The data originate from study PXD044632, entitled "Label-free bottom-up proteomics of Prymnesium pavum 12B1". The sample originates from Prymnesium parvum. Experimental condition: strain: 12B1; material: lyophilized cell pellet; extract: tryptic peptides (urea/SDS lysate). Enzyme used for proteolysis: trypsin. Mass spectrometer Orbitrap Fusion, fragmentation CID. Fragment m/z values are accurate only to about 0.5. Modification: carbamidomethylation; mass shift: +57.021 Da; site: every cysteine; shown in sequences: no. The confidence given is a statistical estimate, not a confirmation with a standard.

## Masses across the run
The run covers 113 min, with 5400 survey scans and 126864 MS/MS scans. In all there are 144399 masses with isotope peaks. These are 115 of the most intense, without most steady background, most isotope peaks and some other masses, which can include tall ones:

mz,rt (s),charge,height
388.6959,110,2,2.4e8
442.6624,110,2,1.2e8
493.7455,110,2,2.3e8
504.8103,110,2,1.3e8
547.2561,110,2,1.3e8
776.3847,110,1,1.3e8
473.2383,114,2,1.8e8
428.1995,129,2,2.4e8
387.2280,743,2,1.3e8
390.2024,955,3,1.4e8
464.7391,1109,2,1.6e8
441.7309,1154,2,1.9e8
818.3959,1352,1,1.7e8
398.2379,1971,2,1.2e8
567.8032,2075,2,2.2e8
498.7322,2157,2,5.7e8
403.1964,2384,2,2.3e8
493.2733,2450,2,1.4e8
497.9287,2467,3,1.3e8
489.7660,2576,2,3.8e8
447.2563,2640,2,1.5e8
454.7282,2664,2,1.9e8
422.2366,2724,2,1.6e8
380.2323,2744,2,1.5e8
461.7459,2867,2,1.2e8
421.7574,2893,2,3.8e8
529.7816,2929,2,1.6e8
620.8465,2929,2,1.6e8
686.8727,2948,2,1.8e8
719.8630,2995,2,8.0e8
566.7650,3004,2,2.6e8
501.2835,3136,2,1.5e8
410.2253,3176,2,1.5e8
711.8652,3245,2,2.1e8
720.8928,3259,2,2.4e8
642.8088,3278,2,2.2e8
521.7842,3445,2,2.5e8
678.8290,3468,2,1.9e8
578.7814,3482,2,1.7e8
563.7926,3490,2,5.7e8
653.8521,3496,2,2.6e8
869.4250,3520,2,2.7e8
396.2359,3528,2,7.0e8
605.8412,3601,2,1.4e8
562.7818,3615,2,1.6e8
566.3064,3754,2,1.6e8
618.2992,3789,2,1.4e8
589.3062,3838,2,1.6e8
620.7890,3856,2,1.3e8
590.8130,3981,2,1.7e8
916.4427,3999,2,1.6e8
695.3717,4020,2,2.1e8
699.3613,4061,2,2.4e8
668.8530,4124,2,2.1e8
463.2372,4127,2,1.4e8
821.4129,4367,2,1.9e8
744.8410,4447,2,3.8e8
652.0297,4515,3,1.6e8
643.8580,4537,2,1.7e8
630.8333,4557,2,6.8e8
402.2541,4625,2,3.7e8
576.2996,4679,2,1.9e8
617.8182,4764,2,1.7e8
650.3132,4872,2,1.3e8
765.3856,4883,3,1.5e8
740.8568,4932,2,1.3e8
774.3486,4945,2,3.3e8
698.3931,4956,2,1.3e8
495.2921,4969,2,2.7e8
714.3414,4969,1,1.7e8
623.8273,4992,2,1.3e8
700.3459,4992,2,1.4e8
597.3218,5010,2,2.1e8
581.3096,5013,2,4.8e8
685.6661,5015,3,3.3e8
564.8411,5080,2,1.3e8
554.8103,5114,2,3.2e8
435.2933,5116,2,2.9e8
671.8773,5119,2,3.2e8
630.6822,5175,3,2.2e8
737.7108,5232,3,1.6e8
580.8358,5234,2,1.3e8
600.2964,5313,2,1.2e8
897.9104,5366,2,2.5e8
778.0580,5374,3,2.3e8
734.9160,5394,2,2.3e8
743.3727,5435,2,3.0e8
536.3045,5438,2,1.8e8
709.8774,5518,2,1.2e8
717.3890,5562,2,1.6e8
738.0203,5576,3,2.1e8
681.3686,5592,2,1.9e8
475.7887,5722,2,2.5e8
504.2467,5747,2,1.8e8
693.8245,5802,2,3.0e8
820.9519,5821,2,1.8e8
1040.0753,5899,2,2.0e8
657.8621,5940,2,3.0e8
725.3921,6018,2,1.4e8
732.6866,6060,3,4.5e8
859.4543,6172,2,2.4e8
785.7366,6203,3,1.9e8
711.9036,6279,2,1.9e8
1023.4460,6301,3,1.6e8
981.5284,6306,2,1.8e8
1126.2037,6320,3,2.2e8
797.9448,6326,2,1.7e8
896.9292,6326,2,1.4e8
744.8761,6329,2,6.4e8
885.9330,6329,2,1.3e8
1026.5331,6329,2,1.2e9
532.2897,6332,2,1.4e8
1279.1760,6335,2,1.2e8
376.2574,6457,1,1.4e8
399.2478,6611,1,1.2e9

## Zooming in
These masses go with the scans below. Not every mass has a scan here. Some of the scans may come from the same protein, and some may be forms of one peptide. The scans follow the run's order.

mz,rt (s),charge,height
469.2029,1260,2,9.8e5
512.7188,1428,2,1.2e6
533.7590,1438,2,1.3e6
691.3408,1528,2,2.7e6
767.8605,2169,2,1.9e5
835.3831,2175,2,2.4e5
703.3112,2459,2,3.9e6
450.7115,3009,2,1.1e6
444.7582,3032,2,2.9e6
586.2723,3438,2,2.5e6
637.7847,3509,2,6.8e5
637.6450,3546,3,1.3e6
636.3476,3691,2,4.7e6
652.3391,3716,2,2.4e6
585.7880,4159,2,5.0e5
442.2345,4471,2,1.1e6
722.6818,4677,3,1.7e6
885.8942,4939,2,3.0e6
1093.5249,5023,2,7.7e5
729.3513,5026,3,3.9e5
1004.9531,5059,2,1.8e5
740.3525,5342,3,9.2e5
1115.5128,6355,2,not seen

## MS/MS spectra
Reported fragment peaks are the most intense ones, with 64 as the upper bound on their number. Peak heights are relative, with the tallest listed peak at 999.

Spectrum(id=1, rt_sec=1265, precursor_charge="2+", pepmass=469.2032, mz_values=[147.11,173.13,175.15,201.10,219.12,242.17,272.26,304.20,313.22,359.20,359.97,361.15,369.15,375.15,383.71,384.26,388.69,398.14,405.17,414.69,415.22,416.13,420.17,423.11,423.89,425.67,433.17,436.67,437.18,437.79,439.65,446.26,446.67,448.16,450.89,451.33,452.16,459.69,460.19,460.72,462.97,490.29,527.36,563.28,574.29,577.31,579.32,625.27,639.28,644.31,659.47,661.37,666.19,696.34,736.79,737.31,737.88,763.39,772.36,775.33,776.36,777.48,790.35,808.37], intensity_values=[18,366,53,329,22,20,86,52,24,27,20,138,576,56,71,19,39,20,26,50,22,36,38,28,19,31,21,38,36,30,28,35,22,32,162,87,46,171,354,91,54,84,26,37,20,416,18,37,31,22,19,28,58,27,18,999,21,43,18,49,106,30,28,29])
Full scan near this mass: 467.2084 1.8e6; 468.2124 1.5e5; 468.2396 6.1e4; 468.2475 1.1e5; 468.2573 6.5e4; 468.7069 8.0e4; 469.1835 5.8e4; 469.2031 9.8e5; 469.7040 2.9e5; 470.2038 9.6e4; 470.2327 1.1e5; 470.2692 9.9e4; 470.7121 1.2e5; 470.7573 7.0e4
ID: SLCSDAER (0.99)
Fragment assignments:
173.13  a(2)
175.15  y(1)
201.10  b(2)
304.20  y(2)
361.15  b(3)
369.15  y(6) 2+
375.15  y(3)
420.17  a(4)
448.16  b(4)
460.19  precursor-H2O 2+
490.29  y(4)
563.28  b(5)
577.31  y(5)
737.31  y(6)
763.39  b(7)

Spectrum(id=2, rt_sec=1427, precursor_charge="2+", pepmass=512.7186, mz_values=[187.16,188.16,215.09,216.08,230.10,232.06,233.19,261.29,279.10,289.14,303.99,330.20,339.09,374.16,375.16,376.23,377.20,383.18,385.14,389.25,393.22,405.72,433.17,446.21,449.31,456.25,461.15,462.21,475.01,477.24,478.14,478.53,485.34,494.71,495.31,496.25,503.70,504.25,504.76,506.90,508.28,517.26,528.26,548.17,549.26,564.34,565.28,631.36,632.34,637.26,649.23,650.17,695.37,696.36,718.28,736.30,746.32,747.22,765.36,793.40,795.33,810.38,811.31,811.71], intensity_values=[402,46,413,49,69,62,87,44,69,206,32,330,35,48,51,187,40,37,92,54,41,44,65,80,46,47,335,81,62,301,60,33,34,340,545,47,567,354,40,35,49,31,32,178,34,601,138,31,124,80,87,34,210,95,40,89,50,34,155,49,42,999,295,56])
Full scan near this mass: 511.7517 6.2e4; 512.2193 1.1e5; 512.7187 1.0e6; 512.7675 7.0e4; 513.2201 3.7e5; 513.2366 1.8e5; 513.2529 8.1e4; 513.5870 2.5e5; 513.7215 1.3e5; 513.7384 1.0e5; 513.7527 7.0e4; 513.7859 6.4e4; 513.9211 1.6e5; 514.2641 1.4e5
ID: DVDMSTSGGR (0.99)
Fragment assignments:
187.16  a(2)
215.09  b(2)
232.06  y(2)
289.14  y(3)
330.20  b(3)
376.23  y(4)
377.20  y(4) M+1
405.72  y(8) 2+
433.17  a(4)
461.15  b(4)
462.21  b(4) M+1
477.24  y(5)
478.14  y(5) M+1
503.70  precursor-H2O 2+
548.17  b(5)
549.26  b(5) M+1
564.34  y(6)
565.28  y(6) M+1
649.23  b(6)
650.17  b(6) M+1
695.37  y(7)
696.36  y(7) M+1
718.28  b(7)-H2O
736.30  b(7)
765.36  a(8)
810.38  y(8)
811.31  y(8) M+1

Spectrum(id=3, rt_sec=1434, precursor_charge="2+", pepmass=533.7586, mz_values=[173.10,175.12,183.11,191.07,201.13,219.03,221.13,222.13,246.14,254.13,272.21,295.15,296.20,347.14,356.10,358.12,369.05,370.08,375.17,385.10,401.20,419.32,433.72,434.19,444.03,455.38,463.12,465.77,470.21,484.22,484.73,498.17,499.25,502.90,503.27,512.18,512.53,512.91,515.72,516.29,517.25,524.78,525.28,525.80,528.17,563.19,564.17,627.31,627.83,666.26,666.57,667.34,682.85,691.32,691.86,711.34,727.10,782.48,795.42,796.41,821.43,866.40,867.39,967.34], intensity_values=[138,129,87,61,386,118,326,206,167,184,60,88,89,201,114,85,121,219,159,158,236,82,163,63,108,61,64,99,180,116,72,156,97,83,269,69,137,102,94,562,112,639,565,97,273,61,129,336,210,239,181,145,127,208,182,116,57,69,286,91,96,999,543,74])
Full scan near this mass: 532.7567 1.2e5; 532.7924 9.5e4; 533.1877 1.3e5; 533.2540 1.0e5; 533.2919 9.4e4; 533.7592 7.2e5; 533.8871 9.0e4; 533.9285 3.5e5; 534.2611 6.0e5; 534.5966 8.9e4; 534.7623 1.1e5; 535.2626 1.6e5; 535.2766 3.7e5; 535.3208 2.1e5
ID: VTAEYQEAR (0.99)
Fragment assignments:
173.10  a(2)
175.12  y(1)
183.11  b(2)-H2O
201.13  b(2)
246.14  y(2)
254.13  b(3)-H2O
272.21  b(3)
358.12  y(3)-NH3
375.17  y(3)
401.20  b(4)
433.72  y(7) 2+
484.22  y(8) 2+
503.27  y(4)
524.78  precursor-H2O 2+
564.17  b(5)
666.26  y(5)
795.42  y(6)
796.41  y(6) M+1
821.43  b(7)
866.40  y(7)
867.39  y(7) M+1
967.34  y(8)

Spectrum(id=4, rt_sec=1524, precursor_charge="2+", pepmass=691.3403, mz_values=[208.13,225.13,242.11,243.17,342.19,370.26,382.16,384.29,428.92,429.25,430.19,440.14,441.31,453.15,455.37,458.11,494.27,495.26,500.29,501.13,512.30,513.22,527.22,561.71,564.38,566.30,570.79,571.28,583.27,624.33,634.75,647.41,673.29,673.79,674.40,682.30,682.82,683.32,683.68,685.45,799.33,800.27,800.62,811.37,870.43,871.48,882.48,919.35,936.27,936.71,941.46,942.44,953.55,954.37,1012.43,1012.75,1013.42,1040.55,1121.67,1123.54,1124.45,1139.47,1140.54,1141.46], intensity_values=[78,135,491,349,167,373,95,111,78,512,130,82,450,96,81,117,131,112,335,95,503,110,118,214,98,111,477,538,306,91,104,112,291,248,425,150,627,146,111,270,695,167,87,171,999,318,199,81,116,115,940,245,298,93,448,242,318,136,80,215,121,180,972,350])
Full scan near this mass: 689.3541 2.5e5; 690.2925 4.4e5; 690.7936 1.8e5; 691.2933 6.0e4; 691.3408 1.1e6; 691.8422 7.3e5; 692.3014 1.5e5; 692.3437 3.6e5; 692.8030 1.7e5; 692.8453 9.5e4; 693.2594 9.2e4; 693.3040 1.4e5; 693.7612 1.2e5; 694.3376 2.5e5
ID: LQQAAANNAASVSH (0.99)
Fragment assignments:
225.13  b(2)-NH3 or y(2)-H2O
242.11  b(2)
243.17  y(2)
342.19  y(3) or a(3)
370.26  b(3)
429.25  y(4)
430.19  y(4) M+1
441.31  b(4)
494.27  b(5)-H2O
500.29  y(5)
501.13  y(5) M+1
512.30  b(5)
513.22  b(5) M+1
566.30  b(6)-NH3
570.79  y(12) 2+
571.28  y(6)
583.27  b(6)
634.75  y(13) 2+
682.82  precursor-H2O 2+
685.45  y(7)
799.33  y(8)
800.27  y(8) M+1
811.37  b(8)
870.43  y(9)
871.48  y(9) M+1
882.48  b(9)
941.46  y(10)
942.44  y(10) M+1
953.55  b(10)
954.37  b(10) M+1
1012.43  y(11)
1040.55  b(11)
1121.67  b(12)-H2O
1123.54  y(12)-NH3
1124.45  y(12)-NH3 M+1
1139.47  b(12)
1140.54  y(12)
1141.46  y(12) M+1

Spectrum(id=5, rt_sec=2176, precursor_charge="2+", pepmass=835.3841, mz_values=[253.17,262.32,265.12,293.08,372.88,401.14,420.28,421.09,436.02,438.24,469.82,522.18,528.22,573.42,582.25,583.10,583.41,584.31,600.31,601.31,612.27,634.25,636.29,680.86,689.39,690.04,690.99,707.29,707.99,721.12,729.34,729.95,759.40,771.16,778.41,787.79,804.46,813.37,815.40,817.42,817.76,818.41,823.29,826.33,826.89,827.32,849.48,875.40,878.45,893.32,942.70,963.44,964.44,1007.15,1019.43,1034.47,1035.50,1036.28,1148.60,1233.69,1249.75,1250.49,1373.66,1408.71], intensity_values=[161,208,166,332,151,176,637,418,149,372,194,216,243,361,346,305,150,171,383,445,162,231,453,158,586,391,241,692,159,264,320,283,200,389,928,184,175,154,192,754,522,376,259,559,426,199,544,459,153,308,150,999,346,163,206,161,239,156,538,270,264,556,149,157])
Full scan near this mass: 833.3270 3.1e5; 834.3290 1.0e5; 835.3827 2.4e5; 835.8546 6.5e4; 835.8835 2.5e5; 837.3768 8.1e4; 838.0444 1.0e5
ID: YEQTNANAGSTLSADK (0.99)
Fragment assignments:
262.32  y(2)
265.12  a(2)
293.08  b(2)
420.28  y(4)
522.18  b(4)
634.25  y(6)
636.29  b(5)
689.39  y(14) 2+
707.29  b(6)
778.41  y(8)
804.46  b(7)-NH3
826.33  precursor-H2O 2+
849.48  y(9)
875.40  b(8)-NH3
963.44  y(10)
964.44  y(10) M+1
1019.43  b(10)-NH3
1034.47  y(11)
1148.60  y(12)
1249.75  y(13)
1250.49  b(12)
1408.71  b(14)

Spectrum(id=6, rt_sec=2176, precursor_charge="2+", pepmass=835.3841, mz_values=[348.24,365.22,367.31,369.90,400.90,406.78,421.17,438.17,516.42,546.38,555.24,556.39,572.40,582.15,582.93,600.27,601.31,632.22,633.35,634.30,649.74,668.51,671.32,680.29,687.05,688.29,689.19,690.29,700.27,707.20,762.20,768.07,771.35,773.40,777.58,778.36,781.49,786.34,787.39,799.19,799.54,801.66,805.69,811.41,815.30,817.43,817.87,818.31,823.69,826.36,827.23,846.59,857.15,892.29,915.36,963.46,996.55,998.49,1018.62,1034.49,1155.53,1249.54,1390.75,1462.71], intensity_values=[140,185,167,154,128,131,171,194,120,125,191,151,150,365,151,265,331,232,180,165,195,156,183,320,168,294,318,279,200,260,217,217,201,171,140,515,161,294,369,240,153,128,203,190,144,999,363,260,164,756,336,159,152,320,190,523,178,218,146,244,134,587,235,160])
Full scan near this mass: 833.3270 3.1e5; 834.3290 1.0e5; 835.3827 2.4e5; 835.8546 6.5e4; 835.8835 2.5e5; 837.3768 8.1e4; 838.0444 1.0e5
The same precursor as scan 5 and at about the same time. Recurring here: that scan's b(6), y(6), y(8), y(10), y(11) and y(13).
ID: YEQTNANAGSTLSADK (0.90)
Fragment assignments:
421.17  b(3)
634.30  y(6)
680.29  y(14)-H2O 2+
689.19  b(6)-H2O or y(14) 2+
707.20  b(6)
778.36  y(8)
826.36  precursor-H2O 2+
892.29  b(8)
963.46  y(10)
1034.49  y(11)
1249.54  y(13)

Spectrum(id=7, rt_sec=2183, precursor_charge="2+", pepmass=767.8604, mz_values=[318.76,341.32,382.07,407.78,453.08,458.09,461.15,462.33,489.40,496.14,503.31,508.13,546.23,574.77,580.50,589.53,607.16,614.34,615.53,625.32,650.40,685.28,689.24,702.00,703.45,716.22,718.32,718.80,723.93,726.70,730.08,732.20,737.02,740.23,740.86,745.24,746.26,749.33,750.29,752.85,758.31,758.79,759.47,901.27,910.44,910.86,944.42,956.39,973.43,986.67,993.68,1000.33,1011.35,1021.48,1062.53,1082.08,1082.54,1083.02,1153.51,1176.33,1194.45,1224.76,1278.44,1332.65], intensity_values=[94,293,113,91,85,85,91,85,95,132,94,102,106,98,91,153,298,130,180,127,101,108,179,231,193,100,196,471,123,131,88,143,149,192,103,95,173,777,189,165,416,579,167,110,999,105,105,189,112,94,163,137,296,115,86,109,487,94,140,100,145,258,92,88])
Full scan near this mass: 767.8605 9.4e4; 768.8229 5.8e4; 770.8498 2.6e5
ID: YM(+15.99)AAATPAGADGTPPK (0.99)
Fragment assignments:
341.32  y(3)
382.07  b(3)
453.08  b(4)
496.14  a(5)
607.16  b(6)-H2O
614.34  y(6)
625.32  b(6)
685.28  y(7)
758.79  precursor-H2O 2+
910.44  y(10)
1011.35  y(11)
1082.54  y(12)
1153.51  y(13)
1194.45  b(13)
1224.76  y(14)

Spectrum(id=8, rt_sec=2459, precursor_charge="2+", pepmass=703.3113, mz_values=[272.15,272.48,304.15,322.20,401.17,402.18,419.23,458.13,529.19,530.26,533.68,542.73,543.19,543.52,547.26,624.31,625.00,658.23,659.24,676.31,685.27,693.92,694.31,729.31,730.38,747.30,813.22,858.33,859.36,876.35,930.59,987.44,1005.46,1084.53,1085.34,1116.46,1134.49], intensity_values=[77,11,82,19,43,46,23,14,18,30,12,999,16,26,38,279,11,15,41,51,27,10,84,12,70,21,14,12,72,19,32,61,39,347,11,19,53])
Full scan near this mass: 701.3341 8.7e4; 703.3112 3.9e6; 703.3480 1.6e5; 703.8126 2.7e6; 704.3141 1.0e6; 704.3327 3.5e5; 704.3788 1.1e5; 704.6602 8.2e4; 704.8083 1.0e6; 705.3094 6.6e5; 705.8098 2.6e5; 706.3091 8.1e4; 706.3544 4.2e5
ID: ASYPGAEAEEEPR (0.99)
Fragment assignments:
272.15  y(2)
304.15  b(3)-H2O
322.20  b(3)
402.18  b(4)-NH3
419.23  b(4)
530.26  y(4)
542.73  y(10) 2+
547.26  b(6)
624.31  y(11) 2+
676.31  b(7)
694.31  precursor-H2O 2+
729.31  b(8)-H2O
730.38  y(6)
747.30  b(8)
858.33  b(9)-H2O
859.36  y(7)
876.35  b(9)
1005.46  b(10)
1084.53  y(10)
1085.34  y(10) M+1
1116.46  b(11)-H2O
1134.49  b(11)

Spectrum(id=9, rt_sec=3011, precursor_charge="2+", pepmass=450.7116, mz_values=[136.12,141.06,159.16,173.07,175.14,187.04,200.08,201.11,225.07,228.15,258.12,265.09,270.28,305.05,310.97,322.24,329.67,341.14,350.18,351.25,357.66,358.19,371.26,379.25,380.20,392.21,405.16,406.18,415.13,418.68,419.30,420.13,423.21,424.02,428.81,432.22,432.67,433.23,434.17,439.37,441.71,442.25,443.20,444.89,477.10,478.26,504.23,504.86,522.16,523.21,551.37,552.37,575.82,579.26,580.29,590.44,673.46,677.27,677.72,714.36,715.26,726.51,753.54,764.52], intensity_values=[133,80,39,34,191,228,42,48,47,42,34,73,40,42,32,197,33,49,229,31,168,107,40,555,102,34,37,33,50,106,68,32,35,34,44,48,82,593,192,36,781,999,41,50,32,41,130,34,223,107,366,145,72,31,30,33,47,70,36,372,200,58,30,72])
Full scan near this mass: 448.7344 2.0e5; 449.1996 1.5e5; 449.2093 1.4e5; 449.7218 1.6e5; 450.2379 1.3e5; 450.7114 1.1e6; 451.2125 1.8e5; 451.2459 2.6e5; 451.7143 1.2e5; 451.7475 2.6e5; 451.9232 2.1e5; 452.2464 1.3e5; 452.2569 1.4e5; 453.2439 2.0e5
ID: ADYTAGFR (0.99)
Fragment assignments:
136.12  Imm-Y
159.16  a(2)
175.14  y(1)
187.04  b(2)
322.24  y(2)
350.18  b(3)
351.25  b(3) M+1
357.66  y(6) 2+
379.25  y(3)
380.20  y(3) M+1
423.21  a(4)
432.22  y(4)-H2O
433.23  b(4)-H2O or y(4)-NH3
441.71  precursor-H2O 2+
504.23  b(5)-H2O
522.16  b(5)
551.37  y(5)
552.37  y(5) M+1
579.26  b(6)
714.36  y(6)
715.26  y(6) M+1

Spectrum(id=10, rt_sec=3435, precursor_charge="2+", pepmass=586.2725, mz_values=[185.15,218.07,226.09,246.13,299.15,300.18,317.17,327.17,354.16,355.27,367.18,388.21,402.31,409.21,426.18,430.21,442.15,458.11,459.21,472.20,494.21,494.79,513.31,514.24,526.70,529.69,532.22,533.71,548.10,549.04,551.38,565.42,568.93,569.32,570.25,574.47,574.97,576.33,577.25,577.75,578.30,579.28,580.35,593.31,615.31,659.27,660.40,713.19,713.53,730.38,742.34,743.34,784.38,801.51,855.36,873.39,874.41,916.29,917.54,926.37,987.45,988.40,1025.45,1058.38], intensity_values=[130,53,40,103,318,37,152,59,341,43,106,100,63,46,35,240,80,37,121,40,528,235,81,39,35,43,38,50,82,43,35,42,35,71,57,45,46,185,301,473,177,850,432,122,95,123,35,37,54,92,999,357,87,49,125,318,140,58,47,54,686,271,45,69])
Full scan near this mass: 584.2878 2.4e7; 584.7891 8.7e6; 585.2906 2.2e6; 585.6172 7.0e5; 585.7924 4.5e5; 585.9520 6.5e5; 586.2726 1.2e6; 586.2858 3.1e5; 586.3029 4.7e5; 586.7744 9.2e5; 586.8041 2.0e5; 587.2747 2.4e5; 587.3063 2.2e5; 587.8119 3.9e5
ID: LANMYPDGYK (0.99)
Fragment assignments:
185.15  b(2)
299.15  b(3)
367.18  y(3)
402.31  a(4)
430.21  b(4)
494.21  y(8) 2+
529.69  y(9) 2+
576.33  b(5)-NH3
577.75  precursor-H2O 2+
579.28  y(5)
580.35  y(5) M+1
593.31  b(5)
742.34  y(6)
743.34  y(6) M+1
855.36  y(7)-H2O
873.39  y(7)
874.41  y(7) M+1
987.45  y(8)
988.40  y(8) M+1
1025.45  b(9)
1058.38  y(9)

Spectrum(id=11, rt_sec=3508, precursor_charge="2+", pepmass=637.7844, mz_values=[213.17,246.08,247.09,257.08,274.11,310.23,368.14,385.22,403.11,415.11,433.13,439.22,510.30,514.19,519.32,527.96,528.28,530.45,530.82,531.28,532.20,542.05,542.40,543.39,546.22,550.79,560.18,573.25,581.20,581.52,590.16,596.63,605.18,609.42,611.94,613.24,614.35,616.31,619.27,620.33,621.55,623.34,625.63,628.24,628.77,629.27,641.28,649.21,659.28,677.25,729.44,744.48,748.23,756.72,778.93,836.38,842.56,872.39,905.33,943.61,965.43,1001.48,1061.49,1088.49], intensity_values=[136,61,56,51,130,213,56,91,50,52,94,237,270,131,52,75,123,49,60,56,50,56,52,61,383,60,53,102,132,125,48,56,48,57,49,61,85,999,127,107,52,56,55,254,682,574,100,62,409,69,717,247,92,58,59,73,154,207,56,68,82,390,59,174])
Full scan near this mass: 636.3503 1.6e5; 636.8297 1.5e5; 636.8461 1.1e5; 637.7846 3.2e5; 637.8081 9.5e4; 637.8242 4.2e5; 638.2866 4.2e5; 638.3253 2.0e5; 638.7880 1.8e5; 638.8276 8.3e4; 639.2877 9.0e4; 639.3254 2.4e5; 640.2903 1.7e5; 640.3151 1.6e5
ID: WSEQYAAEYK (0.99)
Fragment assignments:
246.08  a(2)
274.11  b(2)
310.23  y(2)
385.22  b(3)-H2O
403.11  b(3)
439.22  y(3)
510.30  y(4)
514.19  b(4)-NH3
531.28  b(4)
581.20  y(5)
628.77  precursor-H2O 2+
677.25  b(5)-NH3
744.48  y(6)
748.23  b(6)-NH3
836.38  b(7)
872.39  y(7)
965.43  b(8)
1001.48  y(8)
1088.49  y(9)

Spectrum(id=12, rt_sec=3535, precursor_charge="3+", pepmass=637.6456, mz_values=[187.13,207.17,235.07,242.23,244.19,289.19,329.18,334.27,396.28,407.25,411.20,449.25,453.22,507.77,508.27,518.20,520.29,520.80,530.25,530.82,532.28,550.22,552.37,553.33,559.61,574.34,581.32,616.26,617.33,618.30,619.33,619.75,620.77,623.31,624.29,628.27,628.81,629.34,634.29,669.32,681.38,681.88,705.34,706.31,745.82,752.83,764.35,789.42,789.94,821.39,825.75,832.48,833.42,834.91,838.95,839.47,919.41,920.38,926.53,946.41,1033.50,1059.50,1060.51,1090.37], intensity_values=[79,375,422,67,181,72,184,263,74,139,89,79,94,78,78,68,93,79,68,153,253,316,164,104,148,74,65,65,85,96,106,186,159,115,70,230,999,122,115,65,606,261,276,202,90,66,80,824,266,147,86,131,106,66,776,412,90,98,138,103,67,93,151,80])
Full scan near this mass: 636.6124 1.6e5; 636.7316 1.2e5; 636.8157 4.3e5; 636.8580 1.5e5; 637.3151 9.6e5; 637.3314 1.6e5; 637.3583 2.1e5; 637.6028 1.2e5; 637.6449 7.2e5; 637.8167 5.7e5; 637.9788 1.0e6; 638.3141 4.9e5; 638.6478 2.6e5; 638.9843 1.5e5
ID: SFVSEPKPSMGGAQTYPK (0.99)
Fragment assignments:
207.17  a(2)
235.07  b(2)
244.19  y(2)
334.27  b(3)
407.25  y(3)
411.20  y(8) 2+
508.27  y(4)
520.29  y(10) 2+
532.28  b(5)-H2O
550.22  b(5)
574.34  b(11) 2+
618.30  y(5)-H2O
619.33  y(5)-NH3 or a(6)
681.38  y(13) 2+
745.82  y(14) 2+
752.83  b(15) 2+
764.35  y(7)
789.42  y(15) 2+
821.39  y(8)
838.95  y(16) 2+

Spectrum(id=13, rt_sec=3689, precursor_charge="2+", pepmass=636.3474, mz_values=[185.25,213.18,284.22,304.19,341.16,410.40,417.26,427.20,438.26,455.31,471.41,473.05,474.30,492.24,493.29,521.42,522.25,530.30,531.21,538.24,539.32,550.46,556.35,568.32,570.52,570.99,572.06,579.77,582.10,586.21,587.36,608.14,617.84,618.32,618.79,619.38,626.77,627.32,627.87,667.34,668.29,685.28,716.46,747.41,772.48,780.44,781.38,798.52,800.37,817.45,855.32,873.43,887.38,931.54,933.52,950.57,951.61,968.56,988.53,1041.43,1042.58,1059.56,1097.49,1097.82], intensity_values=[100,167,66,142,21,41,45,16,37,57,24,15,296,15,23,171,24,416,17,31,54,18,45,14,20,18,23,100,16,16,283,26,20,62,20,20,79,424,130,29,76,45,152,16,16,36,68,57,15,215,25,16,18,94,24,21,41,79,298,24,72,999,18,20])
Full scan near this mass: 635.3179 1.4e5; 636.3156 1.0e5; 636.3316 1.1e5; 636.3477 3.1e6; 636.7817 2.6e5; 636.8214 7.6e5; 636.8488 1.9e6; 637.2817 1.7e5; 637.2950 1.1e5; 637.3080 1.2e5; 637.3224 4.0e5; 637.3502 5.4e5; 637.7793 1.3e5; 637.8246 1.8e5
ID: LVAGNTELGIER (0.99)
Fragment assignments:
185.25  a(2)
213.18  b(2)
284.22  b(3)
304.19  y(2)
341.16  b(4)
417.26  y(3)
438.26  b(5)-NH3
455.31  b(5)
474.30  y(4)
521.42  y(10)-H2O 2+
530.30  y(10) 2+
538.24  b(6)-H2O
539.32  b(6)-NH3
556.35  b(6)
579.77  y(11) 2+
587.36  y(5)
627.32  precursor-H2O 2+
667.34  b(7)-H2O
668.29  b(7)-NH3
685.28  b(7)
716.46  y(6)
780.44  b(8)-H2O
781.38  b(8)-NH3
798.52  b(8)
817.45  y(7)
931.54  y(8)
950.57  b(10)-H2O
951.61  b(10)-NH3
968.56  b(10)
988.53  y(9)
1042.58  y(10)-NH3
1059.56  y(10)

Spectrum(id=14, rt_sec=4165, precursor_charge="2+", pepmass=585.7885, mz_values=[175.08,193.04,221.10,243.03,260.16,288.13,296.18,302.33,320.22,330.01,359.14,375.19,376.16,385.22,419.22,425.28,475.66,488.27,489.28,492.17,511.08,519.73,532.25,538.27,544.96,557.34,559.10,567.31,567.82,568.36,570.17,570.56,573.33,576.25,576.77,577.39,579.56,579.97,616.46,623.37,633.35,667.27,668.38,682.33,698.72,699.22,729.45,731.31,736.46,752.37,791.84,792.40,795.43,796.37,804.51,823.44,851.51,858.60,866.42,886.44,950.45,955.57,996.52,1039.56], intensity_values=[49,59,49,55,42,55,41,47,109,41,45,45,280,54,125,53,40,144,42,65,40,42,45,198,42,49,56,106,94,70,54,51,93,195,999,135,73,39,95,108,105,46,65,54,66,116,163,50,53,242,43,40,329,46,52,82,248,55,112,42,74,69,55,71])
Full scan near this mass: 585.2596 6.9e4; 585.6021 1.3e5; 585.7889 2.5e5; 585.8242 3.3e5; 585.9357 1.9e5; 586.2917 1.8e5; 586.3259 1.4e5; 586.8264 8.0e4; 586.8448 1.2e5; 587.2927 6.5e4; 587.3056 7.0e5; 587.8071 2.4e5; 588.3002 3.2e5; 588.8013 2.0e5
ID: GYVVDVYEAR (0.99)
Fragment assignments:
175.08  y(1)
193.04  a(2)
221.10  b(2)
320.22  b(3)
375.19  y(3)
419.22  b(4)
538.27  y(4)
557.34  y(9) 2+
576.77  precursor-H2O 2+
633.35  b(6)
752.37  y(6)
796.37  b(7)
851.51  y(7)
950.45  y(8)
996.52  b(9)

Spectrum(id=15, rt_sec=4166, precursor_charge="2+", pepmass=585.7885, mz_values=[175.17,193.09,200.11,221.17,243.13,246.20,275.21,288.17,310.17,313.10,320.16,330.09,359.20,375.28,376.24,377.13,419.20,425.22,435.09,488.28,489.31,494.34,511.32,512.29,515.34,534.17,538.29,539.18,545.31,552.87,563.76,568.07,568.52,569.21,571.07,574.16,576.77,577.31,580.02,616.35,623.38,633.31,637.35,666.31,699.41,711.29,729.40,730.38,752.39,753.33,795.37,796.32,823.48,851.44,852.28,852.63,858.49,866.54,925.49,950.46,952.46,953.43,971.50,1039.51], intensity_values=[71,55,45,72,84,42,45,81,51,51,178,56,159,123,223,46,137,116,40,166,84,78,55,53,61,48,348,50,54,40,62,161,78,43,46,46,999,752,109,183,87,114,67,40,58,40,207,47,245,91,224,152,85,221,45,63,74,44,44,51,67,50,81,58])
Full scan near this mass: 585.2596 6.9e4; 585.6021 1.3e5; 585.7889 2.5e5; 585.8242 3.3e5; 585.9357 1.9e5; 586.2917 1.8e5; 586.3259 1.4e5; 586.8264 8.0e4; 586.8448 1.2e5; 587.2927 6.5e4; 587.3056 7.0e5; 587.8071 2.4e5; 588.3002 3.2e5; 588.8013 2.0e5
The same precursor as scan 14 and at about the same time. The peaks in common include that scan's b(4), b(6), y(1), y(3), y(4), y(6), y(7) and y(8).
ID: GYVVDVYEAR (0.99)
Fragment assignments:
175.17  y(1)
193.09  a(2)
221.17  b(2)
246.20  y(2)
320.16  b(3)
375.28  y(3)
419.20  b(4)
534.17  b(5)
538.29  y(4)
539.18  y(4) M+1
576.77  precursor-H2O 2+
633.31  b(6)
637.35  y(5)
752.39  y(6)
753.33  y(6) M+1
851.44  y(7)
852.28  y(7) M+1
925.49  b(8)
950.46  y(8)

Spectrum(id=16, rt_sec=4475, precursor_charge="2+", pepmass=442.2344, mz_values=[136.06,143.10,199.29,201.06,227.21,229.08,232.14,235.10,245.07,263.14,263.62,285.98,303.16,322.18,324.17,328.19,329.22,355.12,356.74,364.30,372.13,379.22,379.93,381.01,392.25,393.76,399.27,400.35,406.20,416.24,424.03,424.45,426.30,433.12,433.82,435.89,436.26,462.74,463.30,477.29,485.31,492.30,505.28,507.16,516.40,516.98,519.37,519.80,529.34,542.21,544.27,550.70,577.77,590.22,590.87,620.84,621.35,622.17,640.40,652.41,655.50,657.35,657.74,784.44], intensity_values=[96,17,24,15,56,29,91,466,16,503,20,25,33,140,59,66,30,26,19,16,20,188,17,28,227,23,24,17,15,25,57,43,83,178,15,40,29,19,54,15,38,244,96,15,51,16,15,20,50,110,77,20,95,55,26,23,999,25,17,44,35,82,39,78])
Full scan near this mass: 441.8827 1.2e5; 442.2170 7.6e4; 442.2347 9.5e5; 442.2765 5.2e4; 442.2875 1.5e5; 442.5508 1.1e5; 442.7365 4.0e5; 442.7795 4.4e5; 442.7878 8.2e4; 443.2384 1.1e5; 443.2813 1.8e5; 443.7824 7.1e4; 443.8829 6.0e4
ID: VYELFGR (0.99)
Fragment assignments:
136.06  Imm-Y
232.14  y(2)
235.10  a(2)
263.14  b(2)
379.22  y(3)
392.25  b(3)
433.12  precursor-H2O 2+
492.30  y(4)
505.28  b(4)
621.35  y(5)
622.17  y(5) M+1
652.41  b(5)
784.44  y(6)

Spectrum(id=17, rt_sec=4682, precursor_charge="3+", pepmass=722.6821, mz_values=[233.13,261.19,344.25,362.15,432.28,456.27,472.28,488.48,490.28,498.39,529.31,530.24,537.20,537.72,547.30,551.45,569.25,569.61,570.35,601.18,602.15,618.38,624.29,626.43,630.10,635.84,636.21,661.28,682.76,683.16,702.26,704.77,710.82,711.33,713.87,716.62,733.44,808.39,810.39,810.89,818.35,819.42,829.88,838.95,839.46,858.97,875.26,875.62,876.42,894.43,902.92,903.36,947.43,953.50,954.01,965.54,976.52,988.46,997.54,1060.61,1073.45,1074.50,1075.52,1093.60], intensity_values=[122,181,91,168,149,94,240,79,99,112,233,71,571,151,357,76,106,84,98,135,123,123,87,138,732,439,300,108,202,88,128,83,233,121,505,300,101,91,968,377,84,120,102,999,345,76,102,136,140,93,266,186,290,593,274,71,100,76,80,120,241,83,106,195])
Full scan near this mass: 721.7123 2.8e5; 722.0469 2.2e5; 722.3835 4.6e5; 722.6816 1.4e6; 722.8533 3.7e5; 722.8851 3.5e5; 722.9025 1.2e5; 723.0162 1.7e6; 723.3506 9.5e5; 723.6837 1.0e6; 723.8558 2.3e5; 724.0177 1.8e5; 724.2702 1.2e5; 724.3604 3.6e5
ID: LFTQGPGTYKPPAFNDCPR (0.99)
Fragment assignments:
233.13  a(2)
261.19  b(2)
344.25  b(3)-H2O
362.15  b(3)
432.28  y(3)
472.28  b(4)-H2O
490.28  b(4)
529.31  b(5)-H2O or y(4)-H2O
537.20  y(9) 2+
601.18  y(10) 2+
636.21  y(17) 3+
661.28  y(5)
682.76  y(11) 2+
716.62  precursor-H2O 3+
733.44  y(12) 2+
808.39  y(6)
810.39  y(14) 2+ or b(15) 2+
838.95  y(15) 2+
858.97  b(16)-H2O 2+
902.92  y(16) 2+
953.50  y(17) 2+
965.54  b(9)
976.52  y(8)
1073.45  y(9)
1074.50  y(9) M+1
1093.60  b(10)

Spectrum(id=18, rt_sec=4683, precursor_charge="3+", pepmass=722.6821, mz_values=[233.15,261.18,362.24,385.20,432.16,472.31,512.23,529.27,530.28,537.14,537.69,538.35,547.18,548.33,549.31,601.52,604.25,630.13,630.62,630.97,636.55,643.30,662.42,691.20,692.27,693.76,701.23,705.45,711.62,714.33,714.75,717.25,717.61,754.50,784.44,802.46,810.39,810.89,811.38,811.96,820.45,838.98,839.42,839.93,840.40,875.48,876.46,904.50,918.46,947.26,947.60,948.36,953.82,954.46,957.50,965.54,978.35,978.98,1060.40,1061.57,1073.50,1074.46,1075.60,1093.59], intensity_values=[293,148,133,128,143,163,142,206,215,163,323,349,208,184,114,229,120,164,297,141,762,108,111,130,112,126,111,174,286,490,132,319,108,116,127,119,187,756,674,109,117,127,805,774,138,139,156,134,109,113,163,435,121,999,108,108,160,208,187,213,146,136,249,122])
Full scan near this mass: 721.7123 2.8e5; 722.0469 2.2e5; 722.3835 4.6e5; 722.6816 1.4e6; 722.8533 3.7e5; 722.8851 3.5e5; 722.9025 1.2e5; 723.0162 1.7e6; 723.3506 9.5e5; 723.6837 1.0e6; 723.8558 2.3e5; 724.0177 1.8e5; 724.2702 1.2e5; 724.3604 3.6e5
The same precursor as scan 17 and at about the same time. Shared peaks include that scan's b(9), b(10), y(3), y(9), y(9) 2+, y(10) 2+, y(15) 2+ and y(17) 2+.
ID: LFTQGPGTYKPPAFNDCPR (0.99)
Fragment assignments:
233.15  a(2)
261.18  b(2)
362.24  b(3)
432.16  y(3)
472.31  b(4)-H2O
529.27  b(5)-H2O or y(4)-H2O
530.28  b(5)-NH3 or y(4)-NH3
537.69  y(9) 2+
538.35  b(10)-H2O 2+
547.18  y(4) or b(5)
601.52  y(10) 2+
643.30  y(5)-H2O
701.23  b(7)
784.44  b(8)-H2O
802.46  b(8)
810.39  y(14) 2+ or b(15) 2+
838.98  y(15) 2+
948.36  b(17) 2+
953.82  y(17) 2+
965.54  b(9)
1073.50  y(9)
1093.59  b(10)

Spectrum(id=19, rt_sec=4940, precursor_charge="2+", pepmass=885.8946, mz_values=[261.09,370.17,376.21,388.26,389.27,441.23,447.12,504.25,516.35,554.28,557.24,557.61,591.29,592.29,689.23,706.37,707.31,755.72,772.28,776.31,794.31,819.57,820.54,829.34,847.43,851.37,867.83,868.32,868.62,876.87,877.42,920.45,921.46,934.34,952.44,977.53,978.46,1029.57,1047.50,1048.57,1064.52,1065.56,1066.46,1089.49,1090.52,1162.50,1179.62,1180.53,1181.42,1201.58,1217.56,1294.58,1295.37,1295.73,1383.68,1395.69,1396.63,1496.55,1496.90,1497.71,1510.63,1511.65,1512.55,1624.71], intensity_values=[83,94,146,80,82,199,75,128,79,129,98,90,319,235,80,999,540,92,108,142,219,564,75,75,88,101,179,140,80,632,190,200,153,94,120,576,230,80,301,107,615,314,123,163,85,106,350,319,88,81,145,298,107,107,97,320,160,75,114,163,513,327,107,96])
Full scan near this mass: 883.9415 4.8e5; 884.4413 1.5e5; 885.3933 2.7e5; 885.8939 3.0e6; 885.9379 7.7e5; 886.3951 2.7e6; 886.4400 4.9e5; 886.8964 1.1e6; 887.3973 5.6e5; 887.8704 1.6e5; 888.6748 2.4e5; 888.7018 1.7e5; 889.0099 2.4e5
ID: LFDTDDSGTIDSDELK (0.99)
Fragment assignments:
261.09  b(2)
376.21  b(3)
389.27  y(3)
504.25  y(4)
591.29  y(5)
592.29  b(5)
689.23  b(6)-H2O or y(6)-NH3
706.37  y(6)
776.31  b(7)-H2O
794.31  b(7)
819.57  y(7)
820.54  y(7) M+1
829.34  y(15) 2+
851.37  b(8)
876.87  precursor-H2O 2+
920.45  y(8)
934.34  b(9)-H2O
952.44  b(9)
977.53  y(9)
978.46  y(9) M+1
1047.50  b(10)-H2O or y(10)-NH3
1064.52  y(10)
1162.50  b(11)-H2O or y(11)-NH3
1179.62  y(11)
1294.58  y(12)
1395.69  y(13)
1396.63  y(13) M+1
1510.63  y(14)
1624.71  b(15)

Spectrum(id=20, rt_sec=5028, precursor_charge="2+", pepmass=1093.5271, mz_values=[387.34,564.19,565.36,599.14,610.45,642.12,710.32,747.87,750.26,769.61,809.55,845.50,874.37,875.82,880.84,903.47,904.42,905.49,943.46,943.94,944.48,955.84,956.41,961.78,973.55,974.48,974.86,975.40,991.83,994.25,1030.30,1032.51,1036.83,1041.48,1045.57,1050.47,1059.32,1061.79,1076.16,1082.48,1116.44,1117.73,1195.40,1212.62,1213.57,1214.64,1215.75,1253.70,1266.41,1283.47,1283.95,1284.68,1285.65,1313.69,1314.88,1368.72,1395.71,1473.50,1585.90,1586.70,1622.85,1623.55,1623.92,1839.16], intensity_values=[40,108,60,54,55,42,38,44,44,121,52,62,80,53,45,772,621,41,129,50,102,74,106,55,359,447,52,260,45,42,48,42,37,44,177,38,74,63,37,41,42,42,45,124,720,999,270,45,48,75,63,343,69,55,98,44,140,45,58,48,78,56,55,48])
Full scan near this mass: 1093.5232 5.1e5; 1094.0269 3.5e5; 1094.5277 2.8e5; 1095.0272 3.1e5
ID: TLQEELCVPAAAPGGQPEYR (0.90)
Fragment assignments:
564.19  y(4)
874.37  b(7)
903.47  y(8)
956.41  b(8)-NH3 or y(9)-H2O
973.55  b(8)
974.48  y(9)
1045.57  y(10)
1116.44  y(11)
1212.62  b(11)
1213.57  y(12)
1585.90  y(15)
1622.85  b(16)

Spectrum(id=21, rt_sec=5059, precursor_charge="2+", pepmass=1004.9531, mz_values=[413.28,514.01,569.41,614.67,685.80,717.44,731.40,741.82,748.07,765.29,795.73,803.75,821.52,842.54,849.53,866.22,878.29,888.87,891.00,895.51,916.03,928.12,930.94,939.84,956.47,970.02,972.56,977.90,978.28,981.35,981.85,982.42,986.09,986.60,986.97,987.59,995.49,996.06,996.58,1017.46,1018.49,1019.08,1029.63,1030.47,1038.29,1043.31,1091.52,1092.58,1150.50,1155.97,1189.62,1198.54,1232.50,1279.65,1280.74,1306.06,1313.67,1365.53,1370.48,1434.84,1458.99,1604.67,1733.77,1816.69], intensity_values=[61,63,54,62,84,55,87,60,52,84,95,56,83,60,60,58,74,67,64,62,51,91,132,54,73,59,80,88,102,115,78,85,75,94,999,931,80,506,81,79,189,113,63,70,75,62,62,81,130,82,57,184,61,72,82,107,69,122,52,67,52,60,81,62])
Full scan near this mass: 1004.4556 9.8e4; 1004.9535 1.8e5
ID: SFFDMTNHGLQSGPDVEK (0.90)
Fragment assignments:
569.41  y(5)-H2O
731.40  y(7)
842.54  y(8)-NH3
972.56  y(9)
996.06  precursor-H2O 2+
1029.63  y(10)
1150.50  b(10)
1280.74  y(12)
1365.53  b(12)
1733.77  b(16)

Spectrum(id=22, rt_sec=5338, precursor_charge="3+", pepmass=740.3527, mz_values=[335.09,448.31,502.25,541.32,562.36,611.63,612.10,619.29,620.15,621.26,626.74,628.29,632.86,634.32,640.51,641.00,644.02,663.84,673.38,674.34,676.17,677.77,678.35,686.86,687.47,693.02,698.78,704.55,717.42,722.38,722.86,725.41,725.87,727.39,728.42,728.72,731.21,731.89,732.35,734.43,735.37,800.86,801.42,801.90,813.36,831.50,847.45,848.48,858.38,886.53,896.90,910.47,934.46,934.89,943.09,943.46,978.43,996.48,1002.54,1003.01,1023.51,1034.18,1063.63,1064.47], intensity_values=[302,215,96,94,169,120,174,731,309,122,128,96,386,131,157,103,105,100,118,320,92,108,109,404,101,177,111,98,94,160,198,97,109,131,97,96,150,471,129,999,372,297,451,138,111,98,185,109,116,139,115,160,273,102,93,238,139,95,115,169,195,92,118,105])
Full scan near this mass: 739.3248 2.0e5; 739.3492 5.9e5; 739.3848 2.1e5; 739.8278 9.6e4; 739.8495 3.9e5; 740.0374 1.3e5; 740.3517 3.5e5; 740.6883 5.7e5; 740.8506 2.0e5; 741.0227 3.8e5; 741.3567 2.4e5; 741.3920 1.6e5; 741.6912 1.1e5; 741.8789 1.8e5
ID: SKPDLSVSNVEESLDGNLCR (0.99)
Fragment assignments:
335.09  y(2)
448.31  y(3)
541.32  b(5)
562.36  y(4)
619.29  y(5)
620.15  y(5) M+1
628.29  b(6)
686.86  b(13) 2+
727.39  b(7)
800.86  b(15) 2+
847.45  y(7)
848.48  y(7) M+1
886.53  b(17) 2+
910.47  b(9)-H2O
934.46  y(8)
943.46  b(18) 2+
1002.54  y(18) 2+
1063.63  y(9)

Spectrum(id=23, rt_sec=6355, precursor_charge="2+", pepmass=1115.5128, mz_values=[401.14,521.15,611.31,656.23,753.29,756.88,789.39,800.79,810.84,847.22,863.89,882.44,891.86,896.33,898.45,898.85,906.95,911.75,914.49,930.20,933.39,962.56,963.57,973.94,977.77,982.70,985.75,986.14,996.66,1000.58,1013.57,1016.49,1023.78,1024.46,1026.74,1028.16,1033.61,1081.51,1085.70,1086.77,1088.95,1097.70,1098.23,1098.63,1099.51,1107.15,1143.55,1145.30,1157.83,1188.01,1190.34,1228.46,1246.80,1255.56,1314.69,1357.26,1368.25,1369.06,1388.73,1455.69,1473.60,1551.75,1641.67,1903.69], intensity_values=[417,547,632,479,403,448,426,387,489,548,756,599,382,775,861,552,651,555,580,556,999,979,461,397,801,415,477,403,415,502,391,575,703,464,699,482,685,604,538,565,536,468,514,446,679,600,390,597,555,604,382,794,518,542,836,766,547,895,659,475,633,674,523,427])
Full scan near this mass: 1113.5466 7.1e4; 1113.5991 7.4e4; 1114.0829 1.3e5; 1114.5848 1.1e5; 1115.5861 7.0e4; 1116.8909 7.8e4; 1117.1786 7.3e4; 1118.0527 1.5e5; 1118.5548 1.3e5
ID: not identified

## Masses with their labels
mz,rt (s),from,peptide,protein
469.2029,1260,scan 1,SLCSDAER,xanthine dehydrogenase (A0AB34ISG0)
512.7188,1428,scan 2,DVDMSTSGGR,xanthine dehydrogenase (A0AB34ISG0)
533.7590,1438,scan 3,VTAEYQEAR,DNA topoisomerase 1 (A0AB34KAH0)
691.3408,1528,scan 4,LQQAAANNAASVSH,EF-hand domain-containing protein (A0AB34J8S7)
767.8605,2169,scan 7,YM(+15.99)AAATPAGADGTPPK,xanthine dehydrogenase (A0AB34ISG0)
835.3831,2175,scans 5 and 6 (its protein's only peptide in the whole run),YEQTNANAGSTLSADK,histidine kinase (A0AB34IDC3) (rests on one peptide)
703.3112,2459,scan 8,ASYPGAEAEEEPR,xanthine dehydrogenase (A0AB34ISG0)
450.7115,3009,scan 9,ADYTAGFR,DNA topoisomerase 1 (A0AB34KAH0)
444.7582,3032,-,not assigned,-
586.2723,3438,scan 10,LANMYPDGYK,xanthine dehydrogenase (A0AB34ISG0)
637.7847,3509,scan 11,WSEQYAAEYK,Uncharacterized protein (A0AB34J6F8)
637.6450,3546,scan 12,SFVSEPKPSMGGAQTYPK,xanthine dehydrogenase (A0AB34ISG0)
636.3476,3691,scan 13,LVAGNTELGIER,xanthine dehydrogenase (A0AB34ISG0)
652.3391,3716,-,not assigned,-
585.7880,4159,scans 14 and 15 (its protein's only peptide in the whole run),GYVVDVYEAR,FAD-binding domain-containing protein (A0AB34J0T8) (rests on one peptide)
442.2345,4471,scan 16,VYELFGR,Uncharacterized protein (A0AB34J6F8)
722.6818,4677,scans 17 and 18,LFTQGPGTYKPPAFNDCPR,xanthine dehydrogenase (A0AB34ISG0)
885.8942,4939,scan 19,LFDTDDSGTIDSDELK,EF-hand domain-containing protein (A0AB34J8S7)
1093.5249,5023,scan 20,TLQEELCVPAAAPGGQPEYR,xanthine dehydrogenase (A0AB34ISG0)
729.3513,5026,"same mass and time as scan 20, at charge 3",TLQEELCVPAAAPGGQPEYR,xanthine dehydrogenase (A0AB34ISG0)
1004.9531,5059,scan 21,SFFDMTNHGLQSGPDVEK,xanthine dehydrogenase (A0AB34ISG0)
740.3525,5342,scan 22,SKPDLSVSNVEESLDGNLCR,xanthine dehydrogenase (A0AB34ISG0)
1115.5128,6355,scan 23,not assigned,-

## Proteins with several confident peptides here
- Scans 1, 2, 7, 8, 10, 12, 13, 17, 18, 20, 21 and 22: 11 peptides of xanthine dehydrogenase (AB1Y20_010508, A0AB34ISG0). These scans cover residues 146-165, 178-185, 288-299, 524-543, 590-620, 780-797, 905-914, 921-936, 1024-1033 and 1326-1344 of its 1457 residues.
- Scans 3 and 9: 2 peptides of DNA topoisomerase 1 (AB1Y20_000763, A0AB34KAH0). These scans cover residues 460-467 and 660-668 of its 749 residues.
- Scans 4 and 19: 2 peptides of EF-hand domain-containing protein (AB1Y20_002306, A0AB34J8S7). These scans cover residues 25-40 and 158-171 of its 171 residues.
- Scans 11 and 16: 2 peptides of Uncharacterized protein (AB1Y20_004053, A0AB34J6F8). These scans cover residues 132-138 and 349-358 of its 365 residues.